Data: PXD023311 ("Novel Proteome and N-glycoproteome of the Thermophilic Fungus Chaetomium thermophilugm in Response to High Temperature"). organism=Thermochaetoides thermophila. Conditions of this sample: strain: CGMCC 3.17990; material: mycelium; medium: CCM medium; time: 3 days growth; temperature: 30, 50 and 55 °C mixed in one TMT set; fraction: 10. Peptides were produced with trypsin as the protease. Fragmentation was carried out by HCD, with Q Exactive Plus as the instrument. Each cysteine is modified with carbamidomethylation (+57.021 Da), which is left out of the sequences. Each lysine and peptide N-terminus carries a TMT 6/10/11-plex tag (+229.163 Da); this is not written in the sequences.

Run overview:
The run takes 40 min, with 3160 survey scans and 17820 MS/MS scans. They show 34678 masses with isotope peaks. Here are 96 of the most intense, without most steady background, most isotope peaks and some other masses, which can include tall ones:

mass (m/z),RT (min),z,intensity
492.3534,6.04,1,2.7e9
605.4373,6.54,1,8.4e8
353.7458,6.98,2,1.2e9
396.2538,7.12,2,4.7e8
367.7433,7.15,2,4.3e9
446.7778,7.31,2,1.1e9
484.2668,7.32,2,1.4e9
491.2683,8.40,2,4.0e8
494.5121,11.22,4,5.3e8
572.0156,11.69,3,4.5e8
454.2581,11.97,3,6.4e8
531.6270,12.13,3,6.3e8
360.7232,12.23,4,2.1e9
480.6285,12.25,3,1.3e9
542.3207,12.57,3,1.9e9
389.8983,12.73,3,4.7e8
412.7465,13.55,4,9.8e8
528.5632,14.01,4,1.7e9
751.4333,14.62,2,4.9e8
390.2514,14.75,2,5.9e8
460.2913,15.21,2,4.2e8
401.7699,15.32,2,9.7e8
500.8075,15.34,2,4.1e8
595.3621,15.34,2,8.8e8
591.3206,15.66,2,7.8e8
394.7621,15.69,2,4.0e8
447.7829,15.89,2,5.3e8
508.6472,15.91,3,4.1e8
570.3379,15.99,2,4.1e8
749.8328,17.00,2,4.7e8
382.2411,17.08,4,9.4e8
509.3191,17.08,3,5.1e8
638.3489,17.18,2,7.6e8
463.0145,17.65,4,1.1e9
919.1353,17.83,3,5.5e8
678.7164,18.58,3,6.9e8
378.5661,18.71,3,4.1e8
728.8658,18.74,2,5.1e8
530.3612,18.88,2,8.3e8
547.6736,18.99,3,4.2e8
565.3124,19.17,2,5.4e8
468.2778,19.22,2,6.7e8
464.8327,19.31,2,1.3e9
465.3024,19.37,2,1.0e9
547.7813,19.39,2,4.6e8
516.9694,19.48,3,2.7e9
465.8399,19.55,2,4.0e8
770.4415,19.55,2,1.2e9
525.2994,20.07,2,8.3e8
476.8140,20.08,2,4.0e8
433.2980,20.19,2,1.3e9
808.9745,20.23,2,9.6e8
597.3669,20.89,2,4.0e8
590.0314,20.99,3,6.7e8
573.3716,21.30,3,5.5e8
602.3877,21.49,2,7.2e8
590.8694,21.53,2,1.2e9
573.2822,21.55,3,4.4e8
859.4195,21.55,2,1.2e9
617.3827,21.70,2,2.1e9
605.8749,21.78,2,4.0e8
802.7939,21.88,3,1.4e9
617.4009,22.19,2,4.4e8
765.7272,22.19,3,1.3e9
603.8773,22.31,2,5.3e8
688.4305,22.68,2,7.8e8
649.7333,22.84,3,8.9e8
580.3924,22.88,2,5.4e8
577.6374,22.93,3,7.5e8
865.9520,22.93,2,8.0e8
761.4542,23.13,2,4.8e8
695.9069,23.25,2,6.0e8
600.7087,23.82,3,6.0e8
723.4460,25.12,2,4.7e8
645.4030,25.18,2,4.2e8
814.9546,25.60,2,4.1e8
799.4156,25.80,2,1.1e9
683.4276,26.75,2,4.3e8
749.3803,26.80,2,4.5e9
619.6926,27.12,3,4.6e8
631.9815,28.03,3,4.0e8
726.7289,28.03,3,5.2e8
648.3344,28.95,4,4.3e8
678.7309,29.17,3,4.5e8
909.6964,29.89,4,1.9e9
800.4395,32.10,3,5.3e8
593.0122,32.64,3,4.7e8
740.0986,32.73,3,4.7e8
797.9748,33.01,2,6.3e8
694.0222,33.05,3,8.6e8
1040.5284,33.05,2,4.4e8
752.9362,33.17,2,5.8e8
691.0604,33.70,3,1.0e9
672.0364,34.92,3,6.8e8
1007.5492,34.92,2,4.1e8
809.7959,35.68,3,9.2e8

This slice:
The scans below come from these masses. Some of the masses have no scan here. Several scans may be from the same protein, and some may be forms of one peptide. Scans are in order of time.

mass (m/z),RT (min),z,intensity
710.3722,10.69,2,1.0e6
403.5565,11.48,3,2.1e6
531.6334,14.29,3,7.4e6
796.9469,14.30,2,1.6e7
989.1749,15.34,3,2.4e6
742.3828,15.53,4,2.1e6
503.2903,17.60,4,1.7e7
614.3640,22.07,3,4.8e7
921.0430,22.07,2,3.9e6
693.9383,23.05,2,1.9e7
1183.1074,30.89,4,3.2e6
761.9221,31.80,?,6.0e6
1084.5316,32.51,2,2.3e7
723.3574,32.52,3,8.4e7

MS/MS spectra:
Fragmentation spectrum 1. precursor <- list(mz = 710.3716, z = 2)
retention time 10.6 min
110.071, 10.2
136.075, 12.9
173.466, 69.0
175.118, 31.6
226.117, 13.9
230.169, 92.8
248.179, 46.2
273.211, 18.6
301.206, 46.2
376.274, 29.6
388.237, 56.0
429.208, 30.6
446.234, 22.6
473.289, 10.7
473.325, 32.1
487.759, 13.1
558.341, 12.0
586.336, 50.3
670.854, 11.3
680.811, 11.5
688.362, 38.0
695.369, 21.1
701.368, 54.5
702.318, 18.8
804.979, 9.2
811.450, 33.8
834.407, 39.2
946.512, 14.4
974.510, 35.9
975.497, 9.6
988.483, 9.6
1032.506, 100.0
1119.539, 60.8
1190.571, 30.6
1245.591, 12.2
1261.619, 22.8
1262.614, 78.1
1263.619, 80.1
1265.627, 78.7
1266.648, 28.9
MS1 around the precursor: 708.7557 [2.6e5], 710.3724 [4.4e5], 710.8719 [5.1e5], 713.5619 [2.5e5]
Assigned peaks: 175.12 -> y1; 446.23 -> y4; 834.41 -> y7; 1032.51 -> y9; 1119.54 -> y10; 301.21 -> b1; 388.24 -> b2; 586.34 -> b4; 811.45 -> b6; 974.51 -> b7; 429.21 -> y4-NH3; 273.21 -> a1; 558.34 -> a4; 946.51 -> a7; 701.37 -> precursor-H2O^2; 226.12 -> internal-PQ; 136.08 -> Y immonium; 230.17 -> tag ion
Candidate: ASPTPQYPSSR
Conf.: 0.99
Competing matches: none close

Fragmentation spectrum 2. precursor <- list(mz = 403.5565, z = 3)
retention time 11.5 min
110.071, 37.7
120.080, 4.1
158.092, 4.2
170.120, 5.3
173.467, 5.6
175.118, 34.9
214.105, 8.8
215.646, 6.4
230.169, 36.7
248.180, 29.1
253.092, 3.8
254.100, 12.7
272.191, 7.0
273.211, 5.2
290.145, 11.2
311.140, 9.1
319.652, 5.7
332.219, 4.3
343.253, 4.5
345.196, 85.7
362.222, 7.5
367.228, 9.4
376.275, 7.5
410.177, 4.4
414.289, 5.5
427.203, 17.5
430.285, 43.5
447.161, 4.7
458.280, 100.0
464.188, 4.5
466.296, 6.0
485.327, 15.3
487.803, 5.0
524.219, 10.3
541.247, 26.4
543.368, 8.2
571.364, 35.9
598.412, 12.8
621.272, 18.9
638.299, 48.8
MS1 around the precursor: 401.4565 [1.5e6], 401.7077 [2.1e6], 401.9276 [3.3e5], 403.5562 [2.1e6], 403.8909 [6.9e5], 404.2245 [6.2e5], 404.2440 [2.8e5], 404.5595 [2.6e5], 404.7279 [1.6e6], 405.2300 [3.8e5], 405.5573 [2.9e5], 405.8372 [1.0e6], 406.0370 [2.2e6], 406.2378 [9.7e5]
Assigned peaks: 175.12 -> y1; 290.15 -> y2; 427.20 -> y3; 214.11 -> y3^2; 541.25 -> y4; 638.30 -> y5; 319.65 -> y5^2; 345.20 -> b1; 458.28 -> b2; 571.36 -> b3; 158.09 -> y1-NH3; 410.18 -> y3-NH3; 524.22 -> y4-NH3; 621.27 -> y5-NH3; 311.14 -> y5-NH3^2; 430.29 -> a2; 543.37 -> a3; 253.09 -> internal-HD; 464.19 -> internal-PNHD; 110.07 -> H immonium; 230.17 -> tag ion
Candidate: DILPNHDR
Conf.: 0.99
Competing matches: none close

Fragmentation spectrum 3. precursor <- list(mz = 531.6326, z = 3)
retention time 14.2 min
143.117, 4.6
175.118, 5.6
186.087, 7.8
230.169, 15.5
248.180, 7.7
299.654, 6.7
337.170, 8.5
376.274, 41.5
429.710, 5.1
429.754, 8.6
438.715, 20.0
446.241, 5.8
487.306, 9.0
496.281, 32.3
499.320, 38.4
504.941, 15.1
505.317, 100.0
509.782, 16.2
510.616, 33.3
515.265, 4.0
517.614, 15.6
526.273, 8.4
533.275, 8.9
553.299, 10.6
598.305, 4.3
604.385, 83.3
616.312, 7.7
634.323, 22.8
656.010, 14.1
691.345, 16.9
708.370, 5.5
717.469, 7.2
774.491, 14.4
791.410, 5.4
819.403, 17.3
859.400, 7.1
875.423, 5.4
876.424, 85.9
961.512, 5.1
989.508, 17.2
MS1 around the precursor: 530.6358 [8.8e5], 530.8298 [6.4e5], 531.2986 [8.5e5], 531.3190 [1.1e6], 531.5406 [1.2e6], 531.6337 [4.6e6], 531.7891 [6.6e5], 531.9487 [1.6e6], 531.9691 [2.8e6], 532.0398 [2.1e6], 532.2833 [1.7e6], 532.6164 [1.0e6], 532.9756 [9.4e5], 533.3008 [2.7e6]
Assigned peaks: 376.27 -> y1; 505.32 -> y2; 604.39 -> y3; 717.47 -> y4; 774.49 -> y5; 446.24 -> b2; 533.28 -> b3; 634.32 -> b4; 691.35 -> b5; 819.40 -> b6; 876.42 -> b7; 989.51 -> b8; 487.31 -> y2-H2O; 515.27 -> b3-H2O; 616.31 -> b4-H2O; 859.40 -> b7-NH3; 791.41 -> a6; 961.51 -> a8; 186.09 -> internal-GQ; 230.17 -> tag ion
Candidate: SESTGQGLVEK
Conf.: 0.99
Competing matches: none close

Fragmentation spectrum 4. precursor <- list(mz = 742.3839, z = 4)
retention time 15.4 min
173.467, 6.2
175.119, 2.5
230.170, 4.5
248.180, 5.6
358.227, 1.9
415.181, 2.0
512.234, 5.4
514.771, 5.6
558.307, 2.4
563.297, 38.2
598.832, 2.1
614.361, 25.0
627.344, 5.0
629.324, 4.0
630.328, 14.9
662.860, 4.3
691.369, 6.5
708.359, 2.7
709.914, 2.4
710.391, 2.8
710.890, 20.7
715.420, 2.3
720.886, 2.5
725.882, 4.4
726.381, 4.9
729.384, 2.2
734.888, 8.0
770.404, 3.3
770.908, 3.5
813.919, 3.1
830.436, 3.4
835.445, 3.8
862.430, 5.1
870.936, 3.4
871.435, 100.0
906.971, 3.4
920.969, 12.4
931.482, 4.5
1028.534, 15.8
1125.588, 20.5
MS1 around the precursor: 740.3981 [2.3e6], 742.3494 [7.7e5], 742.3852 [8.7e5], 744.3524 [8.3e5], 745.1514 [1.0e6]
Assigned peaks: 175.12 -> y1; 614.36 -> y5; 729.38 -> y6; 830.44 -> y7; 931.48 -> y8; 1028.53 -> y9; 514.77 -> y9^2; 1125.59 -> y10; 563.30 -> y10^2; 358.23 -> b1; 558.31 -> b3; 598.83 -> b9^2; 627.34 -> b10^2; 662.86 -> b11^2; 691.37 -> b12^2; 734.89 -> b13^2; 770.40 -> b14^2; 813.92 -> b15^2; 871.44 -> b16^2; 920.97 -> b17^2; 725.88 -> b13-H2O^2; 862.43 -> b16-H2O^2; 415.18 -> internal-PTTD; 512.23 -> internal-PPTTD; 230.17 -> tag ion; 726.38 -> b13-H2O^2 iso1; 770.91 -> b14^2 iso1
Candidate: QAEQRPSVAGAGSASDVPPTTDPLTQR picked at isotope +1
Conf.: 0.99
Competing matches: none close

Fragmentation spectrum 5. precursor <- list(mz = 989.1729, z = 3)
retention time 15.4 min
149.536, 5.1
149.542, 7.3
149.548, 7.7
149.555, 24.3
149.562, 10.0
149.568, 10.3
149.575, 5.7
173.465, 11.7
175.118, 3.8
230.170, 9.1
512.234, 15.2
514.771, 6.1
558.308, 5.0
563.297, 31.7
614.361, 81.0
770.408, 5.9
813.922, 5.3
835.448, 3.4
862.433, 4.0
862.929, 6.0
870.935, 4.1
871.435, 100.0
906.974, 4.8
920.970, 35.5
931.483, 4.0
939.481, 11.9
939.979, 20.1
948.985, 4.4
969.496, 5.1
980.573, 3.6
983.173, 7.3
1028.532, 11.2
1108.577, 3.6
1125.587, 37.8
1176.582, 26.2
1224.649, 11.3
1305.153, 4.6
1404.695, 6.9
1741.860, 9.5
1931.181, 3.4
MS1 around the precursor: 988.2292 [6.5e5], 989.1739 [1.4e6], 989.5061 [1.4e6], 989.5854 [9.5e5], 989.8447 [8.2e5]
Assigned peaks: 175.12 -> y1; 614.36 -> y5; 931.48 -> y8; 1028.53 -> y9; 514.77 -> y9^2; 1125.59 -> y10; 563.30 -> y10^2; 1224.65 -> y11; 558.31 -> b3; 770.41 -> b14^2; 813.92 -> b15^2; 1741.86 -> b16; 871.44 -> b16^2; 920.97 -> b17^2; 969.50 -> b18^2; 1176.58 -> b22^2; 862.43 -> b16-H2O^2; 862.93 -> b16-NH3^2; 983.17 -> precursor-H2O^3; 512.23 -> internal-PPTTD; 230.17 -> tag ion
Candidate: QAEQRPSVAGAGSASDVPPTTDPLTQR
Conf.: 0.90
Competing matches: none close

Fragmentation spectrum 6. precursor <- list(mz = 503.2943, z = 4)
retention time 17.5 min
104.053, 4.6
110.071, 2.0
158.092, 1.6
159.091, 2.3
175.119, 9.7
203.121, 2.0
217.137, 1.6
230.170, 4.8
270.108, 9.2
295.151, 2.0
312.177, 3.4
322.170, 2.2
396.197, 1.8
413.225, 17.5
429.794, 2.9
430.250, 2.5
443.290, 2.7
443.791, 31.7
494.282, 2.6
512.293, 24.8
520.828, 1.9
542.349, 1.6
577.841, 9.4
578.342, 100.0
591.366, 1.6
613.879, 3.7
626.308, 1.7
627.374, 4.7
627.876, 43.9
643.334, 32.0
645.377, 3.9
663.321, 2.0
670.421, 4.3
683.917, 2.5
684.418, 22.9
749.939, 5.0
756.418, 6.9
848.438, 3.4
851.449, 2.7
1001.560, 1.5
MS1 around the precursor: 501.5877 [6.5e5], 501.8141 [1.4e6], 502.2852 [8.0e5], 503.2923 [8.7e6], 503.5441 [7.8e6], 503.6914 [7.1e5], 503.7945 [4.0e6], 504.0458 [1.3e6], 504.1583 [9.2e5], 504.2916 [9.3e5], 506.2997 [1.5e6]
Assigned peaks: 175.12 -> y1; 312.18 -> y2; 413.23 -> y3; 512.29 -> y4; 643.33 -> y5; 322.17 -> y5^2; 756.42 -> y6; 430.25 -> b2; 443.79 -> b4^2; 520.83 -> b6^2; 578.34 -> b7^2; 627.88 -> b8^2; 684.42 -> b9^2; 749.94 -> b10^2; 158.09 -> y1-NH3; 295.15 -> y2-NH3; 396.20 -> y3-NH3; 494.28 -> y4-H2O; 626.31 -> y5-NH3; 270.11 -> internal-PGD; 104.05 -> M immonium; 110.07 -> H immonium; 230.17 -> tag ion
Candidate: EAVKPGDVLMVTHR
Conf.: 0.99
Competing matches: none close

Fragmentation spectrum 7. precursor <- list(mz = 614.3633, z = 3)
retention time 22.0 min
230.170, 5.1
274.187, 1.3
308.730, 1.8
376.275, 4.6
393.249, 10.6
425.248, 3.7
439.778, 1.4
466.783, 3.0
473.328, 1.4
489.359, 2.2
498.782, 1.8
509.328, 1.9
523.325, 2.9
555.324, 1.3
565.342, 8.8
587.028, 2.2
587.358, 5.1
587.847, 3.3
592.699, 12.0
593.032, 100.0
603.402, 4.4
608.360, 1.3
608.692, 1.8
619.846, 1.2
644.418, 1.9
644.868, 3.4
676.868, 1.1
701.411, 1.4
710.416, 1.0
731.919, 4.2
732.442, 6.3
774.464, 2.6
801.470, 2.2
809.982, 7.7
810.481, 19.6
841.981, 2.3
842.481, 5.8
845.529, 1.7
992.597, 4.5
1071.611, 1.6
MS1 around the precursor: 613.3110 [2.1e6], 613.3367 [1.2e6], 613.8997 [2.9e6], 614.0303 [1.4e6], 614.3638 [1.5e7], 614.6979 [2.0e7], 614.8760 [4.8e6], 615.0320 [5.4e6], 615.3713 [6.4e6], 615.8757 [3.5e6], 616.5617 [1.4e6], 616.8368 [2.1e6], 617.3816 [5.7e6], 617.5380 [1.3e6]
Assigned peaks: 376.28 -> y1; 489.36 -> y2; 603.40 -> y3; 732.44 -> y4; 845.53 -> y5; 992.60 -> y6; 425.25 -> b3^2; 498.78 -> b4^2; 555.32 -> b5^2; 619.85 -> b6^2; 676.87 -> b7^2; 593.03 -> precursor-CH4SO^3; 608.36 -> precursor-H2O^3; 608.69 -> precursor-NH3^3; 230.17 -> tag ion
Candidate: M(ox)KDFIENLK
Conf.: 0.90
Competing matches: none close

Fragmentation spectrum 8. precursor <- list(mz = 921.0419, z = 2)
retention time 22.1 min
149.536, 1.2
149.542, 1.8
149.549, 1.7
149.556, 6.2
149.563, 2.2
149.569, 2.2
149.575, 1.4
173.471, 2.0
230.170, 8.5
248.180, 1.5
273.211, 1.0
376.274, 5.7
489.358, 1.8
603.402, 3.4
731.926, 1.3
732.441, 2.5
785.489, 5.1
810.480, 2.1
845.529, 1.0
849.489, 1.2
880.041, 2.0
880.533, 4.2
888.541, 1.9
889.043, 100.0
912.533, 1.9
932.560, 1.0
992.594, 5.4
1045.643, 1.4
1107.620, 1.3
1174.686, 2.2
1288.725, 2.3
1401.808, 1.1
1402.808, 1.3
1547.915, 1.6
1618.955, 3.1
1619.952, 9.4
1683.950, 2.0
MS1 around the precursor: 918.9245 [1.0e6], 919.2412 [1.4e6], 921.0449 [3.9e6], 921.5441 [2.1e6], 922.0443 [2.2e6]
The same neutral mass as scan 7, in a different charge state and at about the same time. Shared peaks include that scan's y1, y2, y3, y4, y5 and y6.
Assigned peaks: 376.27 -> y1; 489.36 -> y2; 603.40 -> y3; 732.44 -> y4; 845.53 -> y5; 992.59 -> y6; 1107.62 -> y7; 849.49 -> b3; 785.49 -> b3-CH4SO; 932.56 -> b4-CH4SO; 1045.64 -> b5-CH4SO; 1174.69 -> b6-CH4SO; 1288.73 -> b7-CH4SO; 1401.81 -> b8-CH4SO; 889.04 -> precursor-CH4SO^2; 912.53 -> precursor-NH3^2; 230.17 -> tag ion; 1402.81 -> b8-CH4SO iso1
Candidate: M(ox)KDFIENLK
Conf.: 0.90
Competing matches: none close

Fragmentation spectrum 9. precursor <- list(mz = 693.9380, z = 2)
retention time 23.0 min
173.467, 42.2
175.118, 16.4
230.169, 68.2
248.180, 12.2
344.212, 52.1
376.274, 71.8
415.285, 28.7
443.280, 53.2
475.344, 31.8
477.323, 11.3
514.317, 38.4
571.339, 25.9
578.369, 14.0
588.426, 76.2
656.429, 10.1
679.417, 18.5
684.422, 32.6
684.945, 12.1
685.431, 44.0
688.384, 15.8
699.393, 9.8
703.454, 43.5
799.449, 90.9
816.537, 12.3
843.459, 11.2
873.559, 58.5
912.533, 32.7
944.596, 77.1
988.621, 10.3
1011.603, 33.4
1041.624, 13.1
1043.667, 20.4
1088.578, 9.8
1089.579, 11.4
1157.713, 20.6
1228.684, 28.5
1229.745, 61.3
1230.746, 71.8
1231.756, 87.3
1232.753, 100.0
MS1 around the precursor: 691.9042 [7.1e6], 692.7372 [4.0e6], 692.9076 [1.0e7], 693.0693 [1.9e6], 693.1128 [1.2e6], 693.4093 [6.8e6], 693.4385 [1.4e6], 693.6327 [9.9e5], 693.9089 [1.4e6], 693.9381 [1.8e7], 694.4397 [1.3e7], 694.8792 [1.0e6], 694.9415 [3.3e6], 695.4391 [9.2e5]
Assigned peaks: 376.27 -> y1; 475.34 -> y2; 588.43 -> y3; 703.45 -> y4; 816.54 -> y5; 873.56 -> y6; 944.60 -> y7; 1043.67 -> y8; 344.21 -> b1; 443.28 -> b2; 514.32 -> b3; 571.34 -> b4; 684.42 -> b5; 799.45 -> b6; 912.53 -> b7; 1011.60 -> b8; 415.29 -> a2; 656.43 -> a5; 685.43 -> precursor-NH3^2; 230.17 -> tag ion
Candidate: NVAGIDIVK
Conf.: 0.99
Competing matches: none close

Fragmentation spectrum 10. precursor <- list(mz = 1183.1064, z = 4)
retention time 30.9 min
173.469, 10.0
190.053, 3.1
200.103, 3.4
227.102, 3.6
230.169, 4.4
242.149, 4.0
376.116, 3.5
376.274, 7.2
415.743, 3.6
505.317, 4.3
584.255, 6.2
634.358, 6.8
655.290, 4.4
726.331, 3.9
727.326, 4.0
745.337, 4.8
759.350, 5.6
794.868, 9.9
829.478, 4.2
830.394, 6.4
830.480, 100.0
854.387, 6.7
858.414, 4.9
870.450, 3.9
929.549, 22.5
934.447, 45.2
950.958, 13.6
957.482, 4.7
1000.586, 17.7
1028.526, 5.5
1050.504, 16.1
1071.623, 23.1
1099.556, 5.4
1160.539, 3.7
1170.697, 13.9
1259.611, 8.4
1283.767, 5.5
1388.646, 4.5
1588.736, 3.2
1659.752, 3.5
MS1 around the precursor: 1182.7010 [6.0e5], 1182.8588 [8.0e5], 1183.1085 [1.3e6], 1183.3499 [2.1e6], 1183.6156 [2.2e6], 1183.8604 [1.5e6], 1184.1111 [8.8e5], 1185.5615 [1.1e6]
Assigned peaks: -
Candidate: unknown

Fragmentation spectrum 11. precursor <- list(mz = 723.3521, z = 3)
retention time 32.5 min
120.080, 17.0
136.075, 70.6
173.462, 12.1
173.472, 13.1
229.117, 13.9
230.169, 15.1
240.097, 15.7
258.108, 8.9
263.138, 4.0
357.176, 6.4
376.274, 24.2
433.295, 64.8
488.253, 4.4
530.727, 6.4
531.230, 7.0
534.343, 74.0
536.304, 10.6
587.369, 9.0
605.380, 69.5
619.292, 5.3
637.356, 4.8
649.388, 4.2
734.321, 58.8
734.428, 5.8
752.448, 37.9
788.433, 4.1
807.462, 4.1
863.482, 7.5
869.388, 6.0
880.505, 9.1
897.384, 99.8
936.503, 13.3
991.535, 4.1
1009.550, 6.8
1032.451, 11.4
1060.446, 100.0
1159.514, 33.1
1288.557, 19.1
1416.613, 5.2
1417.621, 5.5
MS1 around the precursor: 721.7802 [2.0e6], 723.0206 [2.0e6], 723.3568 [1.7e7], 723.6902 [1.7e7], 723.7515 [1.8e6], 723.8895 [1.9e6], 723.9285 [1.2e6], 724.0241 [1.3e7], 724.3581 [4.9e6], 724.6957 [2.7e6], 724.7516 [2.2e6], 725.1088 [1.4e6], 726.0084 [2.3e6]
Assigned peaks: 376.27 -> y1; 433.30 -> y2; 534.34 -> y3; 605.38 -> y4; 752.45 -> y5; 880.51 -> y6; 1009.55 -> y7; 488.25 -> b2; 619.29 -> b3; 734.32 -> b4; 897.38 -> b5; 1060.45 -> b6; 1159.51 -> b7; 1288.56 -> b8; 1416.61 -> b9; 587.37 -> y4-H2O; 863.48 -> y6-NH3; 991.54 -> y7-H2O; 869.39 -> a5; 1032.45 -> a6; 229.12 -> internal-VE; 240.10 -> internal-EQ-H2O; 258.11 -> internal-EQ; 263.14 -> internal-YV; 357.18 -> internal-VEQ; 120.08 -> F immonium; 136.08 -> Y immonium; 230.17 -> tag ion; 1417.62 -> b9 iso1
Candidate: EEMDYYVEQFATGK
Conf.: 0.90
Competing matches: none close
Likely co-fragmented peptide: LYMVAEPLDEELCK, 3+, precursor 723.38. Ions: 536.30 -> y2; 637.36 -> b3; 649.39 -> y3; 807.46 -> b5; 936.50 -> b6

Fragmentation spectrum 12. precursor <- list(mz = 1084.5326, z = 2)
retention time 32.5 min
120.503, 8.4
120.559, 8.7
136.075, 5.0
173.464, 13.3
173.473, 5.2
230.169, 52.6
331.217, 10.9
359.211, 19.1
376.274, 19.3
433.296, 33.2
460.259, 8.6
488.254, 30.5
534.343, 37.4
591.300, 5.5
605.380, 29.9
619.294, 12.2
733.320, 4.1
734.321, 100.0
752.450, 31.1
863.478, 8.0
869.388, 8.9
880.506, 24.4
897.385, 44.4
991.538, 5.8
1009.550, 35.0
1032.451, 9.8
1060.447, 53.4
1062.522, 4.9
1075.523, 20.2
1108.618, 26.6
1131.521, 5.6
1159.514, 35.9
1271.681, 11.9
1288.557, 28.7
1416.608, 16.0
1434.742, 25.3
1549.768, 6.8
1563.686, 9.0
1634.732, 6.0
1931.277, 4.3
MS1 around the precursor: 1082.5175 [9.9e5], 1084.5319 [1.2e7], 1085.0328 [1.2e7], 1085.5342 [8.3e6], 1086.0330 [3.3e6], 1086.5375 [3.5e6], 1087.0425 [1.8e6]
The same neutral mass as scan 11, at another charge and at about the same time. Shared peaks include scan 11's b9, y1, y2, y3, y4, y5, y6 and y7.
Assigned peaks: 376.27 -> y1; 433.30 -> y2; 534.34 -> y3; 605.38 -> y4; 752.45 -> y5; 880.51 -> y6; 1009.55 -> y7; 1108.62 -> y8; 1271.68 -> y9; 1434.74 -> y10; 1549.77 -> y11; 359.21 -> b1; 488.25 -> b2; 619.29 -> b3; 734.32 -> b4; 897.39 -> b5; 1060.45 -> b6; 1159.51 -> b7; 1288.56 -> b8; 1416.61 -> b9; 1563.69 -> b10; 1634.73 -> b11; 863.48 -> y6-NH3; 991.54 -> y7-H2O; 331.22 -> a1; 460.26 -> a2; 591.30 -> a3; 869.39 -> a5; 1032.45 -> a6; 1131.52 -> a7; 1075.52 -> precursor-H2O^2; 136.08 -> Y immonium; 230.17 -> tag ion
Candidate: EEMDYYVEQFATGK
Conf.: 0.99
Competing matches: none close

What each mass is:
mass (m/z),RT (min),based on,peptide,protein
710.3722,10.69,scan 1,ASPTPQYPSSR,Uncharacterized protein (G0S1M8)
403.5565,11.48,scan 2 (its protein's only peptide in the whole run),DILPNHDR,NAD-dependent histone deacetylase-like protein (G0SAN3) (rests on one peptide)
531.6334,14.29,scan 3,SESTGQGLVEK,Uncharacterized protein (G0SBI2)
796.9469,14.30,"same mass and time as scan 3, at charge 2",SESTGQGLVEK,Uncharacterized protein (G0SBI2)
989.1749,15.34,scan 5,QAEQRPSVAGAGSASDVPPTTDPLTQR,Uncharacterized protein (G0S1M8)
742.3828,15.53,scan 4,QAEQRPSVAGAGSASDVPPTTDPLTQR picked at isotope +1,Uncharacterized protein (G0S1M8)
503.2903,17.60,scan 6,EAVKPGDVLMVTHR,Putative ribosomal protein (G0SHG0)
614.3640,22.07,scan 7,M(ox)KDFIENLK,AB hydrolase-1 domain-containing protein (G0S5L4)
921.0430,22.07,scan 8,M(ox)KDFIENLK,AB hydrolase-1 domain-containing protein (G0S5L4)
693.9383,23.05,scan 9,NVAGIDIVK,Putative ribosomal protein (G0SHG0)
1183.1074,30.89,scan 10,not assigned,-
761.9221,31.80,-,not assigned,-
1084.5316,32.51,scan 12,EEMDYYVEQFATGK,AB hydrolase-1 domain-containing protein (G0S5L4)
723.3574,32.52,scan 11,EEMDYYVEQFATGK,AB hydrolase-1 domain-containing protein (G0S5L4)

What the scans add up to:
- Scans 1, 4 and 5: 2 peptides of Uncharacterized protein (CTHT_0014170, G0S1M8, Chaetomium thermophilum). These scans cover residues 207-217 and 332-358 of its 823 residues.
- Scans 6 and 9: 2 peptides of Putative ribosomal protein (CTHT_0069890, G0SHG0, Chaetomium thermophilum). These scans cover residues 186-199 and 242-250 of its 316 residues.
- Scans 7, 8, 11 and 12: 2 peptides of AB hydrolase-1 domain-containing protein (CTHT_0024670, G0S5L4, Chaetomium thermophilum). These scans cover residues 313-326 and 380-388 of its 428 residues.